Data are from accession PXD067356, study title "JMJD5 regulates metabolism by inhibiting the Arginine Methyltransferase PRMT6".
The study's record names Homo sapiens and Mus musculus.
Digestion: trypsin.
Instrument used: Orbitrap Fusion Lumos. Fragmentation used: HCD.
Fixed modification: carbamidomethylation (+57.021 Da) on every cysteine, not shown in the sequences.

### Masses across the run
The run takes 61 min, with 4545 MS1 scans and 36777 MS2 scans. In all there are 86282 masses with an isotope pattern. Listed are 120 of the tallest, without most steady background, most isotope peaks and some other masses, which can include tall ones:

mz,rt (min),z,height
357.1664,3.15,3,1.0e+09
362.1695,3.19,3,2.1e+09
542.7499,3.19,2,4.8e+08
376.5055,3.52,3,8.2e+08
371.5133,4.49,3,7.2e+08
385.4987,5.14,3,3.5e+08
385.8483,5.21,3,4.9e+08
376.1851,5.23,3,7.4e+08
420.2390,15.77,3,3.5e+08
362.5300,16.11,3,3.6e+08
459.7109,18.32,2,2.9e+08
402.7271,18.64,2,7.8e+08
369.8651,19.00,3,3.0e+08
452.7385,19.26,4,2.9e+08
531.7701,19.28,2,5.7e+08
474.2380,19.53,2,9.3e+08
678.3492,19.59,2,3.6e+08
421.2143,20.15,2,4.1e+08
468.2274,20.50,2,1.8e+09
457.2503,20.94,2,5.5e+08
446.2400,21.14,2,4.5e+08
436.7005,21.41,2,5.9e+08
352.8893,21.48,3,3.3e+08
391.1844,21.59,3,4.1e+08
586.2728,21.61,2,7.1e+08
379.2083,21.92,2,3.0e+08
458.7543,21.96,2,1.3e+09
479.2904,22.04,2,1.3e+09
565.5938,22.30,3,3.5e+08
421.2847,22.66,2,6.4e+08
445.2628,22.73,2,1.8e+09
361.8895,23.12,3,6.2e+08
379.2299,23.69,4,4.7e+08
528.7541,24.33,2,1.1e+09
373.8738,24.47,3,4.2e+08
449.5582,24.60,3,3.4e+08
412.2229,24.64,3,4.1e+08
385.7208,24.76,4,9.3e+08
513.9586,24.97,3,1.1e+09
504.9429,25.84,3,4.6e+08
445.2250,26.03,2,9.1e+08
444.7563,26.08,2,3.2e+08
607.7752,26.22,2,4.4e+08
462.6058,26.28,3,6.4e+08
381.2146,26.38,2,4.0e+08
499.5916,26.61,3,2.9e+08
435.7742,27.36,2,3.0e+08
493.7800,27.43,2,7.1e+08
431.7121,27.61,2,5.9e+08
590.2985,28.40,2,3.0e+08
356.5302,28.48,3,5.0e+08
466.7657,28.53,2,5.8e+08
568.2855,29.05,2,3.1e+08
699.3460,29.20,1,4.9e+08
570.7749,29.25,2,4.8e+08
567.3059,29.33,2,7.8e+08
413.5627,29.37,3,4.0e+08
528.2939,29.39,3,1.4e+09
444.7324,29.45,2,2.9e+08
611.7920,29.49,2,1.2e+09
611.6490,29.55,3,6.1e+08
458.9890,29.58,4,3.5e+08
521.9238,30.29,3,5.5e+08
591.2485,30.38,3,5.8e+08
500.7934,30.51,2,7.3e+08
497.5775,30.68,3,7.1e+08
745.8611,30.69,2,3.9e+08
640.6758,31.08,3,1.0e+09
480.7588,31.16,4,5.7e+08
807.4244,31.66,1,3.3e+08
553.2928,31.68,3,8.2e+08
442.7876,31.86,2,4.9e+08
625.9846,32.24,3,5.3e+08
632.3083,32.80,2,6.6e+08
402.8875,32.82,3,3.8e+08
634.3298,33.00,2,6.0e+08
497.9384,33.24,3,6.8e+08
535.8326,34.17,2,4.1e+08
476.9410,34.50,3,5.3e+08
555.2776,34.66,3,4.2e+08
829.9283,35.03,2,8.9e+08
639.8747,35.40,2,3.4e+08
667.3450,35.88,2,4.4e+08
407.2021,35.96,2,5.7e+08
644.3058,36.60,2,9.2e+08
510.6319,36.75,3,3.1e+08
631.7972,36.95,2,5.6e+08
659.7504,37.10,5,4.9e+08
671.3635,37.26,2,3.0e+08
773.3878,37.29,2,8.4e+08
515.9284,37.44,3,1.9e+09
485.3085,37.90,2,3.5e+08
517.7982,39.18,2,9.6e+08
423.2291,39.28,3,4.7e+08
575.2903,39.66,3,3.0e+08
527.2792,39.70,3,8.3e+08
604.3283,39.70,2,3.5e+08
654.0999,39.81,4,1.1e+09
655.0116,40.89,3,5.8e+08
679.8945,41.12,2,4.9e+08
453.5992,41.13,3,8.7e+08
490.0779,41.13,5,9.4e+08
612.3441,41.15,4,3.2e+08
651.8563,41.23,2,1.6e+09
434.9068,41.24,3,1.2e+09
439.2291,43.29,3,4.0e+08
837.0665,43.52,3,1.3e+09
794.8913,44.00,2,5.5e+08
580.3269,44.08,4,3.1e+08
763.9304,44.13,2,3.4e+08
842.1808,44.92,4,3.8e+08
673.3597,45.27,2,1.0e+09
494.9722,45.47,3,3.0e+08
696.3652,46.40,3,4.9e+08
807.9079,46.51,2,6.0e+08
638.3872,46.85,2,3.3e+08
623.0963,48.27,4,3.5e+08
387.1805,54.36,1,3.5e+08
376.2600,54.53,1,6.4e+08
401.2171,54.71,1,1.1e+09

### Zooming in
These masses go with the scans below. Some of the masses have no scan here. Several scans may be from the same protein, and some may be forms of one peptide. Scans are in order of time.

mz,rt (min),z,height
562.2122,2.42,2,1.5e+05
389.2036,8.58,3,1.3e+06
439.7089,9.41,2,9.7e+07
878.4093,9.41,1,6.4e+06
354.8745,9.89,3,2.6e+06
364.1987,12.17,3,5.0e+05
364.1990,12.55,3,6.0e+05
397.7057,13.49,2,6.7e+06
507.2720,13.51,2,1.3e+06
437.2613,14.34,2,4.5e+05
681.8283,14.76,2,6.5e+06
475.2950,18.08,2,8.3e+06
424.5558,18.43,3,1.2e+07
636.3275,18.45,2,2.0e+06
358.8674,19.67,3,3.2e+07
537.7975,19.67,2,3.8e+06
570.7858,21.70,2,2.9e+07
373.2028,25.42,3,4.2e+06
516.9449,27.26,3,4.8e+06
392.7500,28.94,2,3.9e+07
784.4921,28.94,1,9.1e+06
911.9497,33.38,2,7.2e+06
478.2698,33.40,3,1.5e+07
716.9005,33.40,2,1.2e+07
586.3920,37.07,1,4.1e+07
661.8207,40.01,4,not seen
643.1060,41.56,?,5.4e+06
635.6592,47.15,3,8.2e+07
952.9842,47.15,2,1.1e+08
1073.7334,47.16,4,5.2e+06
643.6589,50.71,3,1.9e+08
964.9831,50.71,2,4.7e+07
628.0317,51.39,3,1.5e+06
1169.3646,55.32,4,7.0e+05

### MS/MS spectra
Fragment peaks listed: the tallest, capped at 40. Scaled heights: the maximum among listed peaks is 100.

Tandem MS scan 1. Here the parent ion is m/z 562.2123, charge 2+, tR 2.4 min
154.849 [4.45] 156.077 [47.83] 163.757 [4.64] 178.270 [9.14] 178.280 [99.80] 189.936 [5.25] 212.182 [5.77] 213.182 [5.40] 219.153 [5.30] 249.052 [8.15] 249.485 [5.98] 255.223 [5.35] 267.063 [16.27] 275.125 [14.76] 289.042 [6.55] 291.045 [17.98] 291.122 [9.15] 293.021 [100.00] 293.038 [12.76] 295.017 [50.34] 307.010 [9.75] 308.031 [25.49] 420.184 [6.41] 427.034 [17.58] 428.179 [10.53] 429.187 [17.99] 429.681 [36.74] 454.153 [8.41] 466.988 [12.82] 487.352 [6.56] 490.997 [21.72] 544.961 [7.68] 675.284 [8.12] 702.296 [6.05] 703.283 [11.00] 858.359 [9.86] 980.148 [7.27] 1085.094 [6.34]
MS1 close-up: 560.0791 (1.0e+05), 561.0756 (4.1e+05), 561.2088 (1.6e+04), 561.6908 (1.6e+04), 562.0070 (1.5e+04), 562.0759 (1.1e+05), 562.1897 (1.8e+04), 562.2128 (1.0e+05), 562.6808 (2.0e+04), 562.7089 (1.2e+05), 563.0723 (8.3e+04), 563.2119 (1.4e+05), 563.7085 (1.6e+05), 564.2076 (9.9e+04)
Leading candidate: unassigned

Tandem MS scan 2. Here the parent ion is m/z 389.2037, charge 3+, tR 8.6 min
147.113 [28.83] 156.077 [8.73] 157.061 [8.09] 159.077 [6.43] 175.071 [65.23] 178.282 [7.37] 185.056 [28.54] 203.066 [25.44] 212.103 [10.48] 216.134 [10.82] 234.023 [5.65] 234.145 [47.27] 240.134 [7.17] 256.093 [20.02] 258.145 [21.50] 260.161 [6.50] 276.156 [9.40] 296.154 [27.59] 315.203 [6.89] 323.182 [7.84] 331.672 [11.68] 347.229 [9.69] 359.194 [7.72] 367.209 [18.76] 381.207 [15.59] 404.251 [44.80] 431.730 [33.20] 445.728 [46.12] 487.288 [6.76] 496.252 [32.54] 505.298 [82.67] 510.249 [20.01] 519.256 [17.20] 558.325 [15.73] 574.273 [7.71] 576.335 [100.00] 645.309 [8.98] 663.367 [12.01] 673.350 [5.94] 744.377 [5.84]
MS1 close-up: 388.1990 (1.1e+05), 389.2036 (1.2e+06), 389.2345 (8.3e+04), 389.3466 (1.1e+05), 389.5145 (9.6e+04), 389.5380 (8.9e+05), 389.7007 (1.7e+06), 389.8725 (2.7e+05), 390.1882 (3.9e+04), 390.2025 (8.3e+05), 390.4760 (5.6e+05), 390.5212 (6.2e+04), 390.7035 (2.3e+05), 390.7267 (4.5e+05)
Leading candidate: RYRDAVEEK
Confidence: highly likely
Source protein: Unconventional myosin-Vc (MYO5C, Q9NQX4)
Marked peaks: y(1) 147.11, y(2)-H2O 258.15, y(2) 276.16, b(4)++ 296.15, b(5)++ 331.67, b(6)++ 381.21, b(7)++ 445.73, b(8)++ 510.25, b(4)-NH3 574.27, b(5)-NH3 645.31, b(6)-NH3 744.38
Probable co-eluting peptide: DSATGLSK (2+, m/z 389.70): b(2) 203.07, y(2) 234.15, y(3) 347.23, y(4) 404.25, y(5) 505.30, y(6) 576.34, y(7) 663.37

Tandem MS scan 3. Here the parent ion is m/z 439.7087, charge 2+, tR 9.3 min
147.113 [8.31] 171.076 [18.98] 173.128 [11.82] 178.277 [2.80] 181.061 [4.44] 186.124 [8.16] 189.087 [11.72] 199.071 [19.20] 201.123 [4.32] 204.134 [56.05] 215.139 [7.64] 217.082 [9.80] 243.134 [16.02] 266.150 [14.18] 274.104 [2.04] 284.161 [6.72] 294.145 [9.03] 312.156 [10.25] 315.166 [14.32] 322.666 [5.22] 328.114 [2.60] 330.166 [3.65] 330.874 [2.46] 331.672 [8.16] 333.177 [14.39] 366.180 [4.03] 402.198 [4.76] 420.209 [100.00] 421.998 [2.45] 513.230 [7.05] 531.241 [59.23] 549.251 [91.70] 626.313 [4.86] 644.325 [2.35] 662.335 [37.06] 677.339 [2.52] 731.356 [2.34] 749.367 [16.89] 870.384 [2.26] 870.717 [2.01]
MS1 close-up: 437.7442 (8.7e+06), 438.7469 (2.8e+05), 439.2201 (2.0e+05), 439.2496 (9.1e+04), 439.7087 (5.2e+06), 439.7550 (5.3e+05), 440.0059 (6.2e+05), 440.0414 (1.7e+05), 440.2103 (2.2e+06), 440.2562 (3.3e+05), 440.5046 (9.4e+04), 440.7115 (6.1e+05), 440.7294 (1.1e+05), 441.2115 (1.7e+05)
Leading candidate: ESLESEGK
Confidence: almost certain
Source protein: Arginyl-tRNA--protein transferase 1 (ATE1, O95260)
Marked peaks: y(1) 147.11, int(SL-CO) 173.13, y(2)-H2O 186.12, a(2) 189.09, b(2)-H2O 199.07, int(SL) 201.12, y(2) 204.13, int(LE-CO) 215.14, b(2) 217.08, int(LE) 243.13, int(SEG) 274.10, b(3)-H2O 312.16, y(3)-H2O 315.17, y(6)-H2O++ 322.67, b(3) 330.17, y(6)++ 331.67, y(3) 333.18, y(7)-H2O++ 366.18, y(4)-H2O 402.20, y(4) 420.21, y(5)-H2O 531.24, y(5) 549.25, y(6)-H2O 644.33, y(6) 662.34, y(7)-H2O 731.36, y(7) 749.37

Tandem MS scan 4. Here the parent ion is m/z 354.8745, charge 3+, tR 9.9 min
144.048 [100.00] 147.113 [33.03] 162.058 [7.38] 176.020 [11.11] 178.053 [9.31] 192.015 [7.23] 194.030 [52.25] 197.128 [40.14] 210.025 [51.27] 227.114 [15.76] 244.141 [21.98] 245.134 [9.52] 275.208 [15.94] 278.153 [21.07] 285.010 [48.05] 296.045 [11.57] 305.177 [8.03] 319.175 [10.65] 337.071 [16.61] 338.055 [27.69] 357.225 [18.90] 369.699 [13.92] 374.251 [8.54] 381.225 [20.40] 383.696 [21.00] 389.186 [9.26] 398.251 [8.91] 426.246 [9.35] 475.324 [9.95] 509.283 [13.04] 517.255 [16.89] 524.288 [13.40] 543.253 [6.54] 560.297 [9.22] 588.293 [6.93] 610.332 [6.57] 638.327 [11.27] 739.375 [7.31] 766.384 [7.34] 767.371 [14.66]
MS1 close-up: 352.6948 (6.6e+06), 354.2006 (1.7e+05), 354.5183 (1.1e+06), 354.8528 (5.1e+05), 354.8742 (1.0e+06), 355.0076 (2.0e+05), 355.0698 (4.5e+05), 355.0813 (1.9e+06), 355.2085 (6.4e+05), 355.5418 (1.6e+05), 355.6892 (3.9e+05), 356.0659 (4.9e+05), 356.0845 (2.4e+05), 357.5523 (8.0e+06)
Leading candidate: SRICATVKK
Confidence: almost certain
Source protein: Spindle and kinetochore-associated protein 2 (SKA2, Q8WVK7)
Marked peaks: y(1) 147.11, b(2)-NH3 227.11, b(2) 244.14, y(2) 275.21, b(3) 357.23, y(4) 475.32, b(4) 517.26, a(5) 560.30, b(5) 588.29

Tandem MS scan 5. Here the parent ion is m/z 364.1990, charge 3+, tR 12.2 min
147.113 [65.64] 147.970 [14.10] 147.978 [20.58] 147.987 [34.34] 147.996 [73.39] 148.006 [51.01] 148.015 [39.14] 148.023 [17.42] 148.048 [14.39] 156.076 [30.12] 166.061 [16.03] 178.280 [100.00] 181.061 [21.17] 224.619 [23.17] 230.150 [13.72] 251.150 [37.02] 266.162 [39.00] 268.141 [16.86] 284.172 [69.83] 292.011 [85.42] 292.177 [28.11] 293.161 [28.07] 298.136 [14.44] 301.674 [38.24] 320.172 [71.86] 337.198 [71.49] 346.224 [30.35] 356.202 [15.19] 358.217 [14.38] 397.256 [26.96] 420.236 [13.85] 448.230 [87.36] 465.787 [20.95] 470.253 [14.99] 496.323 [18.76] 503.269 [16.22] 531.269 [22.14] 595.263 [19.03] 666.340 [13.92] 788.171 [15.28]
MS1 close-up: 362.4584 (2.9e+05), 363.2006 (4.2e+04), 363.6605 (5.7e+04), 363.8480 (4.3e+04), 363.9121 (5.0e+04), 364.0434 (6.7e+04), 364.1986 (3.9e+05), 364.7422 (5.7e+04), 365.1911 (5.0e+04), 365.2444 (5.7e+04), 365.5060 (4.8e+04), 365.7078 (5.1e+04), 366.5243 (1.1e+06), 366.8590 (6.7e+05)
Leading candidate: RYQM(+15.99)VIHK
Confidence: almost certain
Source protein: Arginyl-tRNA--protein transferase 1 (ATE1, O95260)
Marked peaks: y(1) 147.11, b(3)++ 224.62, y(2)-H2O 266.16, y(2) 284.17, a(2) 292.18, b(4)++ 298.14, b(2) 320.17, y(3) 397.26, a(3) 420.24, b(3) 448.23, y(4) 496.32, b(4)-CH4SO 531.27, b(4) 595.26

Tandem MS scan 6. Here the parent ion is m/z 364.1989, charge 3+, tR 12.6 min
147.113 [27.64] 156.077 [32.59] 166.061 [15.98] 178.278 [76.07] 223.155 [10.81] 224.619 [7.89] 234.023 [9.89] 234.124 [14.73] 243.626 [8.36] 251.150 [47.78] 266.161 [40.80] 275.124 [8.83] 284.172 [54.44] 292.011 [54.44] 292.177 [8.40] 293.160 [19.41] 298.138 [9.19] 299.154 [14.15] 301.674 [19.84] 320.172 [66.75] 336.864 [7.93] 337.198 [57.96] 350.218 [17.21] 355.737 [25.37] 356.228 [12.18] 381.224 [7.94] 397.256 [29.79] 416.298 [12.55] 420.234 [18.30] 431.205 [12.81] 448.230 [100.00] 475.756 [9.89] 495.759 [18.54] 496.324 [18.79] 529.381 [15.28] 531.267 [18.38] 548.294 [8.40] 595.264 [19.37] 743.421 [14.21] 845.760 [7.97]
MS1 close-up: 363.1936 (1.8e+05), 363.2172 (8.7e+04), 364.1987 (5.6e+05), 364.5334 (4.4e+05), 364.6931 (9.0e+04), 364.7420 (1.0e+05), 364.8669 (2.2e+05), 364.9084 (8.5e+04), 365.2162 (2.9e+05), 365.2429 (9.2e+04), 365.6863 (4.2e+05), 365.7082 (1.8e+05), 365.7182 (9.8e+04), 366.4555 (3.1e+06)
The same precursor as scan 5 and at about the same time. Recurring here: that scan's b(3), b(3)++, b(4), b(4)++, y(1), y(2), y(3) and y(4).
Leading candidate: RYQM(+15.99)VIHK
Confidence: almost certain
Source protein: Arginyl-tRNA--protein transferase 1 (ATE1, O95260)
Marked peaks: y(1) 147.11, b(3)++ 224.62, y(2)-H2O 266.16, y(2) 284.17, a(2) 292.18, b(4)++ 298.14, b(2) 320.17, int(VIH) 350.22, y(3) 397.26, a(3) 420.23, b(3)-NH3 431.21, b(3) 448.23, y(4) 496.32, b(4)-CH4SO 531.27, b(4) 595.26, b(6)-CH4SO 743.42

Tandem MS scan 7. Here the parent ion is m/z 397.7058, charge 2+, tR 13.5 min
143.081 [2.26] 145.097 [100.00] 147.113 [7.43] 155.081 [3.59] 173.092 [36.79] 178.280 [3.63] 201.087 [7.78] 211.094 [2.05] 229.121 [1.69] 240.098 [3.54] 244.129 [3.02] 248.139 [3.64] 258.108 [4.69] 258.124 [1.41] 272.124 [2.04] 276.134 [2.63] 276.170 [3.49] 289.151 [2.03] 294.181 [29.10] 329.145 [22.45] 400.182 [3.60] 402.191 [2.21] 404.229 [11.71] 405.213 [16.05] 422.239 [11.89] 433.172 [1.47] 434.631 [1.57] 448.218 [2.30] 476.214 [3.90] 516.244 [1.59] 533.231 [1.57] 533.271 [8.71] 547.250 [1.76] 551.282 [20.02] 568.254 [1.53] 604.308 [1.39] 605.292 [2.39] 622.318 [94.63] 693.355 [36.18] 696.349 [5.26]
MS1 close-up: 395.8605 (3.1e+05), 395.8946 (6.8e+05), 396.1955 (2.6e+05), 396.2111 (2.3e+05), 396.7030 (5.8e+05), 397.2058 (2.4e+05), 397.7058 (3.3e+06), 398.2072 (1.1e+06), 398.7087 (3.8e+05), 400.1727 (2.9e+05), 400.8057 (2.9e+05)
Leading candidate: TAAEQFK
Confidence: almost certain
Source protein: Spindle and kinetochore-associated protein 2 (SKA2, Q8WVK7)
Marked peaks: int(AA) 143.08, a(2) 145.10, y(1) 147.11, b(2)-H2O 155.08, b(2) 173.09, int(AE) 201.09, int(EQ-H2O) 240.10, b(3) 244.13, int(QF-CO) 248.14, int(EQ) 258.11, int(AAE) 272.12, int(QF) 276.13, y(2)-H2O 276.17, y(2) 294.18, int(AEQ) 329.15, int(AAEQ) 400.18, y(3)-H2O 404.23, y(3)-NH3 405.21, y(3) 422.24, int(AEQF) 476.21, y(4)-H2O 533.27, y(4) 551.28, y(5)-H2O 604.31, y(5)-NH3 605.29, y(5) 622.32, y(6) 693.36

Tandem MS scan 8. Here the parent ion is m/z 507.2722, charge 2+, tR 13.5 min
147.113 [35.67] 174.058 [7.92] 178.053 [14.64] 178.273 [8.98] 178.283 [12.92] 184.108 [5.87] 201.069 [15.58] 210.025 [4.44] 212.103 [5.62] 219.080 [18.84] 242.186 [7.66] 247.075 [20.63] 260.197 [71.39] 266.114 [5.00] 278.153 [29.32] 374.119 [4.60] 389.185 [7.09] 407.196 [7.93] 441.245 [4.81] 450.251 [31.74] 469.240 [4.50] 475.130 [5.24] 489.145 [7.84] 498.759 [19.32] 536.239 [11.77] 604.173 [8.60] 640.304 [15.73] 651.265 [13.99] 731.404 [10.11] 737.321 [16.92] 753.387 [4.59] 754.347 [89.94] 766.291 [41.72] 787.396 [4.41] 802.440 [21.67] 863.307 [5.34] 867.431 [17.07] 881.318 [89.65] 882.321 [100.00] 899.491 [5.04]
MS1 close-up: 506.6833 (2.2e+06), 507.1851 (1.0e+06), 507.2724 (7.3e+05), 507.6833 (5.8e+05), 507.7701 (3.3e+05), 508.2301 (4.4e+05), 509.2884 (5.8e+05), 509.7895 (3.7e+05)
Leading candidate: NPAERADLK
Confidence: almost certain
Source protein: Dual specificity mitogen-activated protein kinase kinase 2 (MAP2K2, P36507) (or a close relative)
Marked peaks: y(1) 147.11, a(2) 184.11, b(2) 212.10, y(2)-H2O 242.19, y(2) 260.20, b(3)-NH3 266.11, y(8)-H2O++ 441.25, y(8)++ 450.25, p-NH3++ 498.76, int(PAERAD) 640.30, y(6) 731.40, b(7)-NH3 737.32, b(7) 754.35, y(7) 802.44, b(8) 867.43, y(8) 899.49
Probable co-eluting peptide: MDDDEEMK (2+, m/z 506.68): b(2) 247.08, y(2) 278.15, y(3) 407.20, y(4) 536.24, y(5) 651.27, y(6) 766.29, y(7) 881.32

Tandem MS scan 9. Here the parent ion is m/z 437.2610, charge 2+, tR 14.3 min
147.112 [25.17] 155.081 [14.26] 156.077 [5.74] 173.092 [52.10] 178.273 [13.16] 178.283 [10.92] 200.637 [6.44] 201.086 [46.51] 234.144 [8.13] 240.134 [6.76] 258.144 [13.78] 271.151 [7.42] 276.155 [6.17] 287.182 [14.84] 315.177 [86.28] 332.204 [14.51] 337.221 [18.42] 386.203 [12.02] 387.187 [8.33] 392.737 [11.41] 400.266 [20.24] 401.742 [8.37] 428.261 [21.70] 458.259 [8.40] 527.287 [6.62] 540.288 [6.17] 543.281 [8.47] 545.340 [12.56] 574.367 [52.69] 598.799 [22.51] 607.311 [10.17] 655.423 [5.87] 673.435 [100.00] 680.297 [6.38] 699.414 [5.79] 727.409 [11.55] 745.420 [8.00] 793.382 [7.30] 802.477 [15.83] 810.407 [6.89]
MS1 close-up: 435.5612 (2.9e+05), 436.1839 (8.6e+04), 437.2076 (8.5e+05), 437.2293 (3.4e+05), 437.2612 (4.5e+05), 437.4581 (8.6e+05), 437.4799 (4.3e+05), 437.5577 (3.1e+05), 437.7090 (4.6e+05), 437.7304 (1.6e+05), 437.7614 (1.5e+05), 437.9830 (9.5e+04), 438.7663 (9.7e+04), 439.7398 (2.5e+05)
Leading candidate: AEVARLSK
Confidence: almost certain
Source protein: Unconventional myosin-Vc (MYO5C, Q9NQX4)
Marked peaks: y(1) 147.11, a(2) 173.09, b(2) 201.09, y(2) 234.14, y(6)++ 337.22, y(7)-H2O++ 392.74, y(7)++ 401.74, int(ARLS) 428.26, y(5) 574.37, y(6)-H2O 655.42, y(6) 673.44, a(7) 699.41, b(7) 727.41, y(7) 802.48

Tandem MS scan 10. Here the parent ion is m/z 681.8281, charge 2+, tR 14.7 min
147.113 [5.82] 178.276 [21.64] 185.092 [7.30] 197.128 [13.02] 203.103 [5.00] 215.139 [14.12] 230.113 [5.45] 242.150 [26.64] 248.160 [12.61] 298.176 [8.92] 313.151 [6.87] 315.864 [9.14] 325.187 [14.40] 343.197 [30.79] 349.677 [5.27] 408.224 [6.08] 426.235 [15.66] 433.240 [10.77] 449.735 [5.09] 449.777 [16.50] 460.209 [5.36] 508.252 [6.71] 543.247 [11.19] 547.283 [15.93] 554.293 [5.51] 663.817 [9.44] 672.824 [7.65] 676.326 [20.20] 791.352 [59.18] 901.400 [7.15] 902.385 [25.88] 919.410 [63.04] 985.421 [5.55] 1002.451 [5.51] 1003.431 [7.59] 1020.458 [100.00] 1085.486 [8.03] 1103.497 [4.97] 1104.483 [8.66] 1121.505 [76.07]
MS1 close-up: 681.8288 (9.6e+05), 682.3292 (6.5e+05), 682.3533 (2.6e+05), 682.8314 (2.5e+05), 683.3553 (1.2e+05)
Leading candidate: GALTTQDENGQTK
Confidence: almost certain
Source protein: A-kinase anchor protein 8-like (AKAP8L, Q9ULX6)
Marked peaks: y(1) 147.11, int(TT-H2O) 185.09, int(LT-H2O) 197.13, int(TT) 203.10, int(LT) 215.14, int(TQ) 230.11, b(3) 242.15, y(2) 248.16, b(4)-H2O 325.19, b(4) 343.20, b(5)-H2O 426.24, y(4) 433.24, y(8)++ 460.21, y(5) 547.28, b(6)-H2O 554.29, p-H2O++ 672.82, y(6) 676.33, y(7) 791.35, y(8)-H2O 901.40, y(8)-NH3 902.39, y(8) 919.41, y(9)-H2O 1002.45, y(9)-NH3 1003.43, y(9) 1020.46, y(10)-H2O 1103.50, y(10)-NH3 1104.48, y(10) 1121.51

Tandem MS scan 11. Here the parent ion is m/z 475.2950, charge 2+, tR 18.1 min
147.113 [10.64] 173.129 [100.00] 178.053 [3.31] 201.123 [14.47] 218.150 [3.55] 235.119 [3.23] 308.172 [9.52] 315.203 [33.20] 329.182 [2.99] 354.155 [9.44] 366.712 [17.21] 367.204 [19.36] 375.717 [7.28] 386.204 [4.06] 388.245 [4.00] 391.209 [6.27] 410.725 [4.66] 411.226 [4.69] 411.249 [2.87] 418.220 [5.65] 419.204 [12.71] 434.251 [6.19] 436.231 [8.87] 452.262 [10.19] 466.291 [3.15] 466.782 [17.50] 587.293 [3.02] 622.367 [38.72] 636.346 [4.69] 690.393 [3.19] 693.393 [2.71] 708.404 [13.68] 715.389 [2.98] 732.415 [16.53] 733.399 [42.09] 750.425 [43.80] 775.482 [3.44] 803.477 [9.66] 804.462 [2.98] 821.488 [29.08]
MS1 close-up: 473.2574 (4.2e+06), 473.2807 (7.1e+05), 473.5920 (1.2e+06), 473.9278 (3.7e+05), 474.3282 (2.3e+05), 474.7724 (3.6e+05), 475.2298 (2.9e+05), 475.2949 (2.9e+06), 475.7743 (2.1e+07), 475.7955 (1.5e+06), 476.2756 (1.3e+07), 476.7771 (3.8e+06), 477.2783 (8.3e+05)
Leading candidate: KLERYLK
Confidence: almost certain
Source protein: A-kinase anchor protein 8-like (AKAP8L, Q9ULX6)
Marked peaks: y(1) 147.11, y(6)++ 411.25, p-H2O++ 466.29, p-NH3++ 466.78, b(5) 690.39, y(5) 708.40, a(6) 775.48, b(6) 803.48, y(6)-NH3 804.46, y(6) 821.49
Probable co-eluting peptide: SIQGIHPAK (2+, m/z 475.77): b(2) 201.12, y(2) 218.15, y(3) 315.20, b(3) 329.18, b(4) 386.20, y(4) 452.26, y(6) 622.37, b(6) 636.35, b(7) 733.40, y(7) 750.43

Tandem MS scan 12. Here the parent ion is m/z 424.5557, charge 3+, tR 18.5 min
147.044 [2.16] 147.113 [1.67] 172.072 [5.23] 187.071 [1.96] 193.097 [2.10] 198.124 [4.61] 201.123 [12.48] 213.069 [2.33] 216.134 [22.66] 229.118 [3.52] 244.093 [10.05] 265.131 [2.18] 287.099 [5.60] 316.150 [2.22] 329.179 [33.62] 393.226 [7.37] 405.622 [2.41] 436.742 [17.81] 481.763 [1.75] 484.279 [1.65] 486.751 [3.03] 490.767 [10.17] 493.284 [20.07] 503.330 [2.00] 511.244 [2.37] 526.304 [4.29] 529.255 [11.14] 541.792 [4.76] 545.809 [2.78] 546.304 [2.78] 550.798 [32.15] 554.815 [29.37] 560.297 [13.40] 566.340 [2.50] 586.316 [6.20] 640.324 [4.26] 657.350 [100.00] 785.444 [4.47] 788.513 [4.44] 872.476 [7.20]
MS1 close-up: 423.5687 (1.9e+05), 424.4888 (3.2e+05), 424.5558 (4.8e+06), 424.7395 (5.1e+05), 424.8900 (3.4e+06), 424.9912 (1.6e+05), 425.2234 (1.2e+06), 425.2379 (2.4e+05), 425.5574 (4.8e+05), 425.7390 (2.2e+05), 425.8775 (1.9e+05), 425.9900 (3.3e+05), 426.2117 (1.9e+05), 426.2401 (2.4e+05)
Leading candidate: (+43.01)-GADLSKPPCRK
Confidence: highly likely
Source protein: Arginyl-tRNA--protein transferase 1 (ATE1, O95260)
Marked peaks: y(1) 147.11, b(2) 172.07, int(AD) 187.07, int(SK-H2O) 198.12, int(LS) 201.12, int(SK) 216.13, int(DL) 229.12, b(3) 287.10, int(DLS) 316.15, y(5)++ 329.18, y(6)++ 393.23, y(7)++ 436.74, y(8)-H2O++ 484.28, y(8)++ 493.28, int(PPCR) 511.24, y(9)-H2O++ 541.79, y(9)++ 550.80, y(4) 560.30, y(10)++ 586.32, y(5)-NH3 640.32, y(5) 657.35, y(6) 785.44, y(7) 872.48

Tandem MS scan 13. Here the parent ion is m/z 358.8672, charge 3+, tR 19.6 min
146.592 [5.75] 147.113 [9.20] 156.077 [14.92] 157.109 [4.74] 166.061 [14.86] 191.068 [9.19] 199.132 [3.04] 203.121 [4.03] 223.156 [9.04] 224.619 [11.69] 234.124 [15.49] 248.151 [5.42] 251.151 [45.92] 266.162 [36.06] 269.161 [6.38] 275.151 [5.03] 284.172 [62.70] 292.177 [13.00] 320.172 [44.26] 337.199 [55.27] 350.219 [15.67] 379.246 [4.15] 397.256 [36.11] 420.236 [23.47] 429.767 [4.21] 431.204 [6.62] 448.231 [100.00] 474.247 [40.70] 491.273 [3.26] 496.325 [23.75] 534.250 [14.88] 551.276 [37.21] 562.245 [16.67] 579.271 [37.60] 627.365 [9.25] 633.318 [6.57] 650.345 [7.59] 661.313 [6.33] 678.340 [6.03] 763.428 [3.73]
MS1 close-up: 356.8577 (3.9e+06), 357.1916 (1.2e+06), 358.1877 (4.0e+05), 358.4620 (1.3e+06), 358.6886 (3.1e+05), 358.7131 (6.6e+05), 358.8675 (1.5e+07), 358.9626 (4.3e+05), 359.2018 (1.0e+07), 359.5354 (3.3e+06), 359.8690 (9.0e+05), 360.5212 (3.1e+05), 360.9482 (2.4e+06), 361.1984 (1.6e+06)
Compared with scan 6, the neutral mass is about 16.00 Da lighter. Shared peaks include that scan's b(2), b(3), b(3)++, y(1), y(2), y(3) and y(4). Moved by the same mass: scan 6's b(4) to 579.27.
Leading candidate: RYQMVIHK
Confidence: almost certain
Source protein: Arginyl-tRNA--protein transferase 1 (ATE1, O95260)
Marked peaks: y(1) 147.11, y(3)++ 199.13, int(IH-CO) 223.16, b(3)++ 224.62, int(IH) 251.15, y(2)-H2O 266.16, y(2) 284.17, a(2) 292.18, b(2) 320.17, int(VIH) 350.22, y(3)-H2O 379.25, y(3) 397.26, a(3) 420.24, b(3)-NH3 431.20, b(3) 448.23, y(4) 496.33, a(4) 551.28, b(4)-NH3 562.25, b(4) 579.27, y(5) 627.37, a(5) 650.35, b(5)-NH3 661.31, b(5) 678.34

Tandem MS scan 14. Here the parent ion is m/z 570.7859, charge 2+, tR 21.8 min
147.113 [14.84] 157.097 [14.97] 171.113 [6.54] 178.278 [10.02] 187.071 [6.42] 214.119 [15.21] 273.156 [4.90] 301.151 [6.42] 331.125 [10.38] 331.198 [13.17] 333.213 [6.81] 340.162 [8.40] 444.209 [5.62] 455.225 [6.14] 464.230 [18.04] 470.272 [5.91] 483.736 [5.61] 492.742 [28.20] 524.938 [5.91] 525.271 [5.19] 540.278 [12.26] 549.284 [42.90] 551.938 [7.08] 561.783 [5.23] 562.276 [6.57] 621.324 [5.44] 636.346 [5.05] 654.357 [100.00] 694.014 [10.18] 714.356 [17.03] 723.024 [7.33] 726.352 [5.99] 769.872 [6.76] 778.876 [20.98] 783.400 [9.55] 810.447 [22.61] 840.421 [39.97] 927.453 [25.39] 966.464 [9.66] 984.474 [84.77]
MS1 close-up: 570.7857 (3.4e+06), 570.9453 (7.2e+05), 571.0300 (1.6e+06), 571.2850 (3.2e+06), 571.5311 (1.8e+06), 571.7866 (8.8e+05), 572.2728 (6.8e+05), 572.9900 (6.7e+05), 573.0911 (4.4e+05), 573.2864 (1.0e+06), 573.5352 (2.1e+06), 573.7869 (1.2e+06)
Leading candidate: (+43.01)-LGSGEPSHSVK
Confidence: highly likely
Source protein: Arginyl-tRNA--protein transferase 1 (ATE1, O95260)
Marked peaks: y(1) 147.11, b(1) 157.10, int(GE) 187.07, b(2) 214.12, a(3) 273.16, b(3) 301.15, int(GSGE) 331.13, y(3) 333.21, b(4)-H2O 340.16, y(9)-H2O++ 455.23, y(9)++ 464.23, y(4) 470.27, y(10)-H2O++ 483.74, y(10)++ 492.74, y(5)-NH3 540.28, p-H2O++ 561.78, p-NH3++ 562.28, y(6)-H2O 636.35, y(6) 654.36, y(7) 783.40, y(8) 840.42, y(9) 927.45, y(10)-H2O 966.46, y(10) 984.47

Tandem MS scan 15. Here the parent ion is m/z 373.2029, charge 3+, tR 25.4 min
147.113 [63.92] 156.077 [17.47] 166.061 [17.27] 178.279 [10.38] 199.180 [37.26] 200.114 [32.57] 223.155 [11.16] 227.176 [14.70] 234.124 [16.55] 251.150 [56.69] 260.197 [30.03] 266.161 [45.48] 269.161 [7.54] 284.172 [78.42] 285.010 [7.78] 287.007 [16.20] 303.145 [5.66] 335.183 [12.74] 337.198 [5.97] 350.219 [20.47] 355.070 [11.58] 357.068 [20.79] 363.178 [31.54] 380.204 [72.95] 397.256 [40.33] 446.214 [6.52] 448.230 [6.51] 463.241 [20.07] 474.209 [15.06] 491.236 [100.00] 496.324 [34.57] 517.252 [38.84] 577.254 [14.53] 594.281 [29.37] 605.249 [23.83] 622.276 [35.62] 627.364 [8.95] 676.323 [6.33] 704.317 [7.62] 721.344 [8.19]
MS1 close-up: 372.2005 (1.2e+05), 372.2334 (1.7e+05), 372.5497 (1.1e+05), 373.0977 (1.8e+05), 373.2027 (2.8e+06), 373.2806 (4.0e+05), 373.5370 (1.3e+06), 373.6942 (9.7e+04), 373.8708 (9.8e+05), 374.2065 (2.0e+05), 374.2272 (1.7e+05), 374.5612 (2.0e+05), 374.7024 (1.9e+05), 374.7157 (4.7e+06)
Compared with scan 13, this peptide measures about 43.01 Da heavier. Recurring here: scan 13's y(1), y(2), y(3), y(4) and y(5). Moved by the same mass: that scan's b(2) to 363.18, b(3) to 491.24, b(4) to 622.28, b(5) to 721.34.
Leading candidate: (+43.01)-RYQMVIHK
Confidence: highly likely
Source protein: Arginyl-tRNA--protein transferase 1 (ATE1, O95260)
Marked peaks: y(1) 147.11, b(1) 200.11, int(IH-CO) 223.16, int(IH) 251.15, y(2)-H2O 266.16, y(2) 284.17, a(2) 335.18, int(VIH) 350.22, b(2) 363.18, y(3) 397.26, a(3) 463.24, b(3)-NH3 474.21, b(3) 491.24, y(4) 496.32, a(4) 594.28, b(4)-NH3 605.25, b(4) 622.28, y(5) 627.36, b(5)-NH3 704.32, b(5) 721.34

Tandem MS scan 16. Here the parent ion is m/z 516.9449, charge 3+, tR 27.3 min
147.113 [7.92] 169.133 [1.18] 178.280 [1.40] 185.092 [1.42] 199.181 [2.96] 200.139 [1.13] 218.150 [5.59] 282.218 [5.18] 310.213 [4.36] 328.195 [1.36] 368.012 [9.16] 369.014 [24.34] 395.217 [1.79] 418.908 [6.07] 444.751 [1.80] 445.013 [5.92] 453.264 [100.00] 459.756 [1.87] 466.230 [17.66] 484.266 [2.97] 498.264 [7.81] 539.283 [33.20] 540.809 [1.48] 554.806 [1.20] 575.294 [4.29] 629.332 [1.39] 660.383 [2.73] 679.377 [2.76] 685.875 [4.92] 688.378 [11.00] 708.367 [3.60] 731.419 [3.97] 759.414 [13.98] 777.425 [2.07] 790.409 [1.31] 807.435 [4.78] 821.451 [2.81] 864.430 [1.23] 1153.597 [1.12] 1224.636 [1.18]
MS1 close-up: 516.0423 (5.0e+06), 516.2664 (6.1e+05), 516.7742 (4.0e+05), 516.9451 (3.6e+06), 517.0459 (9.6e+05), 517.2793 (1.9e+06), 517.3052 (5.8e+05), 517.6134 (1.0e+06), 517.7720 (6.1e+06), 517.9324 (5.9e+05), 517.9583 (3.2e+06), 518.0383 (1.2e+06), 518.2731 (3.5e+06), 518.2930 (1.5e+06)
Leading candidate: no peptide assigned

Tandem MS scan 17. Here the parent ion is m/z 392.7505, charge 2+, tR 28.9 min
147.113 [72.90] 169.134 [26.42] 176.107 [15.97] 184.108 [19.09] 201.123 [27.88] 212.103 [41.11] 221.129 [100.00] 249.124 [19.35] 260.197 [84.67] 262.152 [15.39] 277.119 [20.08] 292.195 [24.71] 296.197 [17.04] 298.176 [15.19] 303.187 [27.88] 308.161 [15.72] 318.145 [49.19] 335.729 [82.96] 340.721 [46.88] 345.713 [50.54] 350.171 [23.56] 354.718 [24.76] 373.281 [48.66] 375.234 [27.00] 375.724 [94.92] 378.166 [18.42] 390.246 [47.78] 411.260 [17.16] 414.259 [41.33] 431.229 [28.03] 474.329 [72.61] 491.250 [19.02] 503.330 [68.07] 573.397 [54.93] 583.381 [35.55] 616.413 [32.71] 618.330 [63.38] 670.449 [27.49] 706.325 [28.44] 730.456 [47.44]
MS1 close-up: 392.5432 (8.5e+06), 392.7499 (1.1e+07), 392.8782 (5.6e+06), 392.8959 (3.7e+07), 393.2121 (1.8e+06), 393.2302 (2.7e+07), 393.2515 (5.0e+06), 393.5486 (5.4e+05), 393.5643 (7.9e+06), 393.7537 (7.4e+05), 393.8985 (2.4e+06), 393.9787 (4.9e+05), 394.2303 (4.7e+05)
Leading candidate: NPVTLLK
Confidence: almost certain
Source protein: Spindle and kinetochore-associated protein 2 (SKA2, Q8WVK7)
Marked peaks: y(1) 147.11, a(2) 184.11, b(2) 212.10, y(2) 260.20, int(PVT) 298.18, y(6)++ 335.73, y(3) 373.28, int(PVTL) 411.26, y(4) 474.33, y(5) 573.40, y(6) 670.45
Probable co-eluting peptide: TFTPNIISRK (3+, m/z 392.90): b(2) 249.12, b(3) 350.17, y(3) 390.25, y(4) 503.33, y(5) 616.41, y(6) 730.46

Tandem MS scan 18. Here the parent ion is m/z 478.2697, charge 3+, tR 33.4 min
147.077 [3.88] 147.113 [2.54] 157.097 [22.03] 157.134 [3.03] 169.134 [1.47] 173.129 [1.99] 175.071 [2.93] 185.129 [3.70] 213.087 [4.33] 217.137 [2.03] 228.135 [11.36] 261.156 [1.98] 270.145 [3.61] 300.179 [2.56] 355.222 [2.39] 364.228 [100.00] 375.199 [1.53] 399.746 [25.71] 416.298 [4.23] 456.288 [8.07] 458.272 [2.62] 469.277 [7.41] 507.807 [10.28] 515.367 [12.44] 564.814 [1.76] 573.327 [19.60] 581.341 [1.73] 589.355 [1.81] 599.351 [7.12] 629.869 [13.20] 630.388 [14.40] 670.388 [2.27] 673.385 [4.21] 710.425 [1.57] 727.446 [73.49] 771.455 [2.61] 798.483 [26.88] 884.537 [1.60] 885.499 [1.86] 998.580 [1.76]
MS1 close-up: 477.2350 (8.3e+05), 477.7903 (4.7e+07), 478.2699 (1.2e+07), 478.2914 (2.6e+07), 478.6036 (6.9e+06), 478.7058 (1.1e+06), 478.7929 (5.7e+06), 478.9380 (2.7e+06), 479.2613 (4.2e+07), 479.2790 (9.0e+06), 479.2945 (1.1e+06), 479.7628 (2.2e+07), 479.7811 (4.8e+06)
Leading candidate: SSLMVARSILNNK
Confidence: almost certain
Source protein: A-kinase anchor protein 8-like (AKAP8L, Q9ULX6)
Marked peaks: a(2) 147.08, y(1) 147.11, b(2) 175.07, y(2) 261.16, b(3)-H2O 270.15, y(3) 375.20, y(8)++ 458.27, y(9)++ 507.81, y(10)-NH3++ 564.81, y(10)++ 573.33, y(11)++ 629.87, y(6)-H2O 670.39, y(12)++ 673.39

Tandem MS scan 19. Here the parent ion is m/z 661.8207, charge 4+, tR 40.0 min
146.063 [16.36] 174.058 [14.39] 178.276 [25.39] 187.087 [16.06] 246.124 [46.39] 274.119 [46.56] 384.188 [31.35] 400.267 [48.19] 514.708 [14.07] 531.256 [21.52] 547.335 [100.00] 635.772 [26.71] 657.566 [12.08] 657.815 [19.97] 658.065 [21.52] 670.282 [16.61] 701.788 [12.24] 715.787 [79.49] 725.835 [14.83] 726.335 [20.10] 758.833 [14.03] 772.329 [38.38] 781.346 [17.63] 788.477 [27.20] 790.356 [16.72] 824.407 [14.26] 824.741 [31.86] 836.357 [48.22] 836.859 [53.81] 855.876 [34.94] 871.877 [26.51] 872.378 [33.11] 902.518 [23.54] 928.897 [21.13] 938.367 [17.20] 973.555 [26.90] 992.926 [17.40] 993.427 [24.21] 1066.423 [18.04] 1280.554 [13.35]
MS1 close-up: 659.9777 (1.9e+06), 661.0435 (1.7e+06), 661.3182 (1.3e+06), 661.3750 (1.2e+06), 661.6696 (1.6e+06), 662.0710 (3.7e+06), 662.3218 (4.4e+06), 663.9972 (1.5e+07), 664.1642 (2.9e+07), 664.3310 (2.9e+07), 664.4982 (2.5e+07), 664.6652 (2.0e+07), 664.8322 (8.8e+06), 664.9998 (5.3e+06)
Leading candidate: (+42.01)-MDEETRHSLECIQANQIFPRK
Confidence: almost certain
Source protein: Phosphatidylinositol-3,5-bisphosphate 3-phosphatase MTMR3 (MTMR3, Q13615)
Marked peaks: a(1) 146.06, b(1) 174.06, int(CI) 274.12, y(3) 400.27, b(8)++ 514.71, y(4) 547.34, b(10)++ 635.77, p-NH3++++ 657.57, p-NH3++++ isotope 657.82, p-NH3++++ 2nd isotope 658.07, b(11)++ 715.79, b(12)++ 772.33, y(6) 788.48, y(20)+++ 824.41, y(20)+++ isotope 824.74, b(13)++ 836.36, b(13)++ isotope 836.86, b(14)++ 871.88, b(14)++ isotope 872.38, y(7) 902.52, b(15)++ 928.90, y(8) 973.56, b(16)++ 992.93, b(16)++ isotope 993.43

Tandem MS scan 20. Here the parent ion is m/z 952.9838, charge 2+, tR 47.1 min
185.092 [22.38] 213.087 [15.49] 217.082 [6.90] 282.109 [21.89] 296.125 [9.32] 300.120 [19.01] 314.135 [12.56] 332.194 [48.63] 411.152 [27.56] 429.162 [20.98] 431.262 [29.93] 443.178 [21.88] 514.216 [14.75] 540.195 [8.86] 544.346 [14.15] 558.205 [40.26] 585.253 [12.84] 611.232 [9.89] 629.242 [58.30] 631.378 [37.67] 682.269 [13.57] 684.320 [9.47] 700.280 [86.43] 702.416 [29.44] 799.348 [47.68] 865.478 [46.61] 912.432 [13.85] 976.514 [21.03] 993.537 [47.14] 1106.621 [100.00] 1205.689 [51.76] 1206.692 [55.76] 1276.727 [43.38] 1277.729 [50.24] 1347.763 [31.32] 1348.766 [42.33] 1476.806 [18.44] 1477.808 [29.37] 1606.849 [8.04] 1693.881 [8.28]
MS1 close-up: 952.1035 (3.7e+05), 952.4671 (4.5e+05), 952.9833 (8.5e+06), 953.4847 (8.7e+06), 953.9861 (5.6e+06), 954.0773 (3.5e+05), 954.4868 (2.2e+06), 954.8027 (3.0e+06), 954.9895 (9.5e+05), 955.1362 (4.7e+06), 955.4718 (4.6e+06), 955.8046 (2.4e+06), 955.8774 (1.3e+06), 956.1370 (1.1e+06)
Leading candidate: DPSEEAAVLQYASLVGQK
Confidence: almost certain
Source protein: Arginyl-tRNA--protein transferase 1 (ATE1, O95260)
Marked peaks: a(2) 185.09, b(2) 213.09, int(SE) 217.08, b(3)-H2O 282.11, int(PSE-H2O) 296.13, b(3) 300.12, int(PSE) 314.14, y(3) 332.19, b(4)-H2O 411.15, b(4) 429.16, y(4) 431.26, int(PSEE) 443.18, int(PSEEA) 514.22, b(5)-H2O 540.20, y(5) 544.35, b(5) 558.21, int(PSEEAA) 585.25, b(6)-H2O 611.23, b(6) 629.24, y(6) 631.38, b(7)-H2O 682.27, b(7) 700.28, y(7) 702.42, b(8) 799.35, y(8) 865.48, b(9) 912.43, y(9)-NH3 976.51, y(9) 993.54, y(10) 1106.62, y(11) 1205.69, y(11) isotope 1206.69, y(12) 1276.73, y(12) isotope 1277.73, y(13) 1347.76, y(13) isotope 1348.77, y(14) 1476.81, y(14) isotope 1477.81

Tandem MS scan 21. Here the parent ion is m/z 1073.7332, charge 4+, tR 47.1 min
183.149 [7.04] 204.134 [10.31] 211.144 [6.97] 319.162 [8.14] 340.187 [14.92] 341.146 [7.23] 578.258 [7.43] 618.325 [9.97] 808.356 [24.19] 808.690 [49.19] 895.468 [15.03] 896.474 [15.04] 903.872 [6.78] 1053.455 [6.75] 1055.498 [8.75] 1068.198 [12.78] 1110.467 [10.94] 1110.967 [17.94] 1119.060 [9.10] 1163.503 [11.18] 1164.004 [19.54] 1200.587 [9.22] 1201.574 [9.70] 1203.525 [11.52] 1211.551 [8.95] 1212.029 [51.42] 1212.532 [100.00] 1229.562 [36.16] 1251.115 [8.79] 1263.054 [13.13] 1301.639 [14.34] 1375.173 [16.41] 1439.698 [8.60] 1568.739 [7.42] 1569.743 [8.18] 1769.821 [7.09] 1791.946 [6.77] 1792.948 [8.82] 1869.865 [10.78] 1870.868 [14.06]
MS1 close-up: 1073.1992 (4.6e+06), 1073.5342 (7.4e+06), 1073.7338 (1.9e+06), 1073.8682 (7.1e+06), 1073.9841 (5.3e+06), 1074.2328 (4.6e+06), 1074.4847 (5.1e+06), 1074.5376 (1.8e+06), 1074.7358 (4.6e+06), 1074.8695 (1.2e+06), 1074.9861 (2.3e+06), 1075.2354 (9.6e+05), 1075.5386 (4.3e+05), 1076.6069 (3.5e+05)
Leading candidate: TEFTRFLCSSPLEAETPPNGPDCGYGSFHQQYWLDGK
Confidence: highly likely
Source protein: a variant or close relative of Arginyl-tRNA--protein transferase 1 (ATE1, O95260)
Marked peaks: int(PL-CO) 183.15, y(2) 204.13, int(PL) 211.14, y(3) 319.16, int(PLE) 340.19, int(YWLD) 578.26, y(5) 618.33, y(21)+++ 808.36, y(21)+++ isotope 808.69, b(7) 895.47, b(7) isotope 896.47, b(8) 1055.50, y(20)++ 1163.50, y(20)++ isotope 1164.00, a(10) 1201.57, y(21)-NH3++ 1203.53, b(10)-H2O 1211.55, y(21)++ 1212.03, b(10)-NH3 1212.53, b(10) 1229.56, b(12) 1439.70, b(13) 1568.74, b(13) isotope 1569.74, b(16) 1869.87, b(16) isotope 1870.87

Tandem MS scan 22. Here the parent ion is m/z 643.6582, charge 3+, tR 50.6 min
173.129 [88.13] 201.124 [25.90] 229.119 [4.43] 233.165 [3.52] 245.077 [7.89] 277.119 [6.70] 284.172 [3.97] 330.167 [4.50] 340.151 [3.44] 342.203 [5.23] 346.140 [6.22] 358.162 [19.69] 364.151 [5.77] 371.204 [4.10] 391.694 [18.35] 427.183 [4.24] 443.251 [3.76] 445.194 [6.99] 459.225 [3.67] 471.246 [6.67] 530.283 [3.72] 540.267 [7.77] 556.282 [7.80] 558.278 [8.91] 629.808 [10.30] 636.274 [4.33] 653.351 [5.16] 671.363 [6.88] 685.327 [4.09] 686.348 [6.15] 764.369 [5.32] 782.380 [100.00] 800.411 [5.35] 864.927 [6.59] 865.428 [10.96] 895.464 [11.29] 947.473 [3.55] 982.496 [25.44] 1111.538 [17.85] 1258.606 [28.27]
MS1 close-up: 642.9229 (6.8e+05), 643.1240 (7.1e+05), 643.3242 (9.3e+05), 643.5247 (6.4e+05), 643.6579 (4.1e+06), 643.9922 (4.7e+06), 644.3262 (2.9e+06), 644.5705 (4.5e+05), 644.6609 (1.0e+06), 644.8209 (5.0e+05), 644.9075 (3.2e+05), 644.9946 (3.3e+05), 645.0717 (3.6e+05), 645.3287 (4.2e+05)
Leading candidate: SLEDLIFESLPENASHK
Confidence: almost certain
Source protein: Arginyl-tRNA--protein transferase 1 (ATE1, O95260)
Marked peaks: a(2) 173.13, b(2) 201.12, int(DL) 229.12, int(ED) 245.08, int(FE) 277.12, y(2) 284.17, b(3) 330.17, int(LED-H2O) 340.15, int(DLI) 342.20, int(FES-H2O) 346.14, int(LED) 358.16, int(FES) 364.15, y(3) 371.20, y(7)++ 391.69, b(4)-H2O 427.18, b(4) 445.19, int(LEDL) 471.25, a(5) 530.28, b(5)-H2O 540.27, y(5) 556.28, b(5) 558.28, y(11)++ 629.81, int(PENASH) 636.27, b(6)-H2O 653.35, b(6) 671.36, y(6) 685.33, y(12)++ 686.35, y(7)-H2O 764.37, y(7) 782.38, y(14)++ 800.41, y(15)++ 864.93, y(15)++ isotope 865.43, y(8) 895.46, b(8) 947.47, y(9) 982.50, y(10) 1111.54, y(11) 1258.61

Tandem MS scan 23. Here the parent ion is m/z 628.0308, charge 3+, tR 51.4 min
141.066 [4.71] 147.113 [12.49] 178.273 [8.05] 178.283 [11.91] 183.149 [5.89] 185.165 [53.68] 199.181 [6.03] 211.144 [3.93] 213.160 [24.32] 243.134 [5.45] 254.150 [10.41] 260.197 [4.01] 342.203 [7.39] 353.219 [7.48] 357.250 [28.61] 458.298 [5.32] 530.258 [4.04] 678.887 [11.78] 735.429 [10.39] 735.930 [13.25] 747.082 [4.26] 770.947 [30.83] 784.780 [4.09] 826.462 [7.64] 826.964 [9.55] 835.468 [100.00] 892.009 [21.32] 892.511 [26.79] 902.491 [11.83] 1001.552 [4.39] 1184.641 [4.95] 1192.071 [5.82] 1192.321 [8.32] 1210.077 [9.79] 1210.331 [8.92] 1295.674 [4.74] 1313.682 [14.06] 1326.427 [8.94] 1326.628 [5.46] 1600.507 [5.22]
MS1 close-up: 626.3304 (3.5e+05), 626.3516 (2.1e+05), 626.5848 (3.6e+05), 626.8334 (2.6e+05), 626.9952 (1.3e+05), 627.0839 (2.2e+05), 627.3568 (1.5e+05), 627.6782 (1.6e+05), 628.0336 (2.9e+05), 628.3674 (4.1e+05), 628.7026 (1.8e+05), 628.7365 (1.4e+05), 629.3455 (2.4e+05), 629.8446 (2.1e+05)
Leading candidate: VLEALQVLRCELTPLK
Confidence: almost certain
Source protein: WD repeat-containing protein 26 (WDR26, Q9H7D7)
Marked peaks: y(1) 147.11, int(PL-CO) 183.15, a(2) 185.17, int(PL) 211.14, b(2) 213.16, int(LE) 243.13, y(2) 260.20, b(3) 342.20, y(3) 357.25, y(4) 458.30, y(11)++ 678.89, y(12)++ 735.43, y(12)++ isotope 735.93, y(13)++ 770.95, y(14)-H2O++ 826.46, y(14)-NH3++ 826.96, y(14)++ 835.47, y(15)++ 892.01, y(15)++ isotope 892.51

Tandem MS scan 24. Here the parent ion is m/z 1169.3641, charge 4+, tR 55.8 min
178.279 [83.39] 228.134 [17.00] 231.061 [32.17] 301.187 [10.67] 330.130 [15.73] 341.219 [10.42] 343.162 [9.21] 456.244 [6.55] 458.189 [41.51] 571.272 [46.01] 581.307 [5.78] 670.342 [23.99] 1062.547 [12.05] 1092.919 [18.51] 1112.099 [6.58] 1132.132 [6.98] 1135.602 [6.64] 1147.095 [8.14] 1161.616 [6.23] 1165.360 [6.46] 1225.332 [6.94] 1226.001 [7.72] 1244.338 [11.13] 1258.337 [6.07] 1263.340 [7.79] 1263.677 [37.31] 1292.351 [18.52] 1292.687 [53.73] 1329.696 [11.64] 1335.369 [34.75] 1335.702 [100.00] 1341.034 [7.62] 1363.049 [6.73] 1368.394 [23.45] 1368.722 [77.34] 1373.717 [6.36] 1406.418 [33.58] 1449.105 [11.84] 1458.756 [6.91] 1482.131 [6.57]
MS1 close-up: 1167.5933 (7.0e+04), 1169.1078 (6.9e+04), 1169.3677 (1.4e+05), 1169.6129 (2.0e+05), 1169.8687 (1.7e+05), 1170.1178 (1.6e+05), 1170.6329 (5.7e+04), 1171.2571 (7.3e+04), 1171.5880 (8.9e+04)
Leading candidate: no reliable match

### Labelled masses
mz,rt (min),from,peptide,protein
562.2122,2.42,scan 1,not assigned,-
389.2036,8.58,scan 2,RYRDAVEEK,MYO5C
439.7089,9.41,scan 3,ESLESEGK,ATE1
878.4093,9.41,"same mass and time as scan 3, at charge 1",ESLESEGK,ATE1
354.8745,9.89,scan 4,SRICATVKK,SKA2
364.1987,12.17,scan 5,RYQM(+15.99)VIHK,ATE1
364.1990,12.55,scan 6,RYQM(+15.99)VIHK,ATE1
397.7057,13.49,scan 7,TAAEQFK,SKA2
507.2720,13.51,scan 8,NPAERADLK,MAP2K2 (or a close relative)
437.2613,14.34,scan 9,AEVARLSK,MYO5C
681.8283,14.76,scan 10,GALTTQDENGQTK,AKAP8L
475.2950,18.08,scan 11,KLERYLK,AKAP8L
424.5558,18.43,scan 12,(+43.01)-GADLSKPPCRK,ATE1
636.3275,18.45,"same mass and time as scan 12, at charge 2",(+43.01)-GADLSKPPCRK,ATE1
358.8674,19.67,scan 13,RYQMVIHK,ATE1
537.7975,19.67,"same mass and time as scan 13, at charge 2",RYQMVIHK,ATE1
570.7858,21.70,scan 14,(+43.01)-LGSGEPSHSVK,ATE1
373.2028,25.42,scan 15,(+43.01)-RYQMVIHK,ATE1
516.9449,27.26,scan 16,not assigned,-
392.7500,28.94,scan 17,NPVTLLK,SKA2
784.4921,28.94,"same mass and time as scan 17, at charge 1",NPVTLLK,SKA2
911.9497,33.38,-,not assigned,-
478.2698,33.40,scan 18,SSLMVARSILNNK,AKAP8L
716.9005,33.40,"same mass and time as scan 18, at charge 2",SSLMVARSILNNK,AKAP8L
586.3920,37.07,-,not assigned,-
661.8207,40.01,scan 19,(+42.01)-MDEETRHSLECIQANQIFPRK,MTMR3
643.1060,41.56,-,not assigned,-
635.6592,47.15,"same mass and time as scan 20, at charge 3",DPSEEAAVLQYASLVGQK,ATE1
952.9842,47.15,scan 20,DPSEEAAVLQYASLVGQK,ATE1
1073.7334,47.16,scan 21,TEFTRFLCSSPLEAETPPNGPDCGYGSFHQQYWLDGK,a variant or close relative of ATE1
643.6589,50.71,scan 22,SLEDLIFESLPENASHK,ATE1
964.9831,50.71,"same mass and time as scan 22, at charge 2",SLEDLIFESLPENASHK,ATE1
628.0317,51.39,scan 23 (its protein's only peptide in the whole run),VLEALQVLRCELTPLK,WDR26 (rests on one peptide)
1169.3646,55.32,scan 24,not assigned,-

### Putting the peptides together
- Scans 2 and 9: 2 peptides of Unconventional myosin-Vc (MYO5C, Q9NQX4). These scans cover residues 949-957 and 1059-1066 of its 1742 residues.
- Scans 3, 5, 6, 12, 13, 14, 15, 20, 21 and 22: 7 peptides of Arginyl-tRNA--protein transferase 1 (ATE1, O95260) or of its close relatives.
- Scans 4, 7 and 17: 3 peptides of Spindle and kinetochore-associated protein 2 (SKA2, Q8WVK7). These scans cover residues 42-48, 76-84 and 109-115 of its 121 residues.
- Scans 10, 11 and 18: 3 peptides of A-kinase anchor protein 8-like (AKAP8L, Q9ULX6). These scans cover residues 350-362, 521-533 and 538-544 of its 646 residues.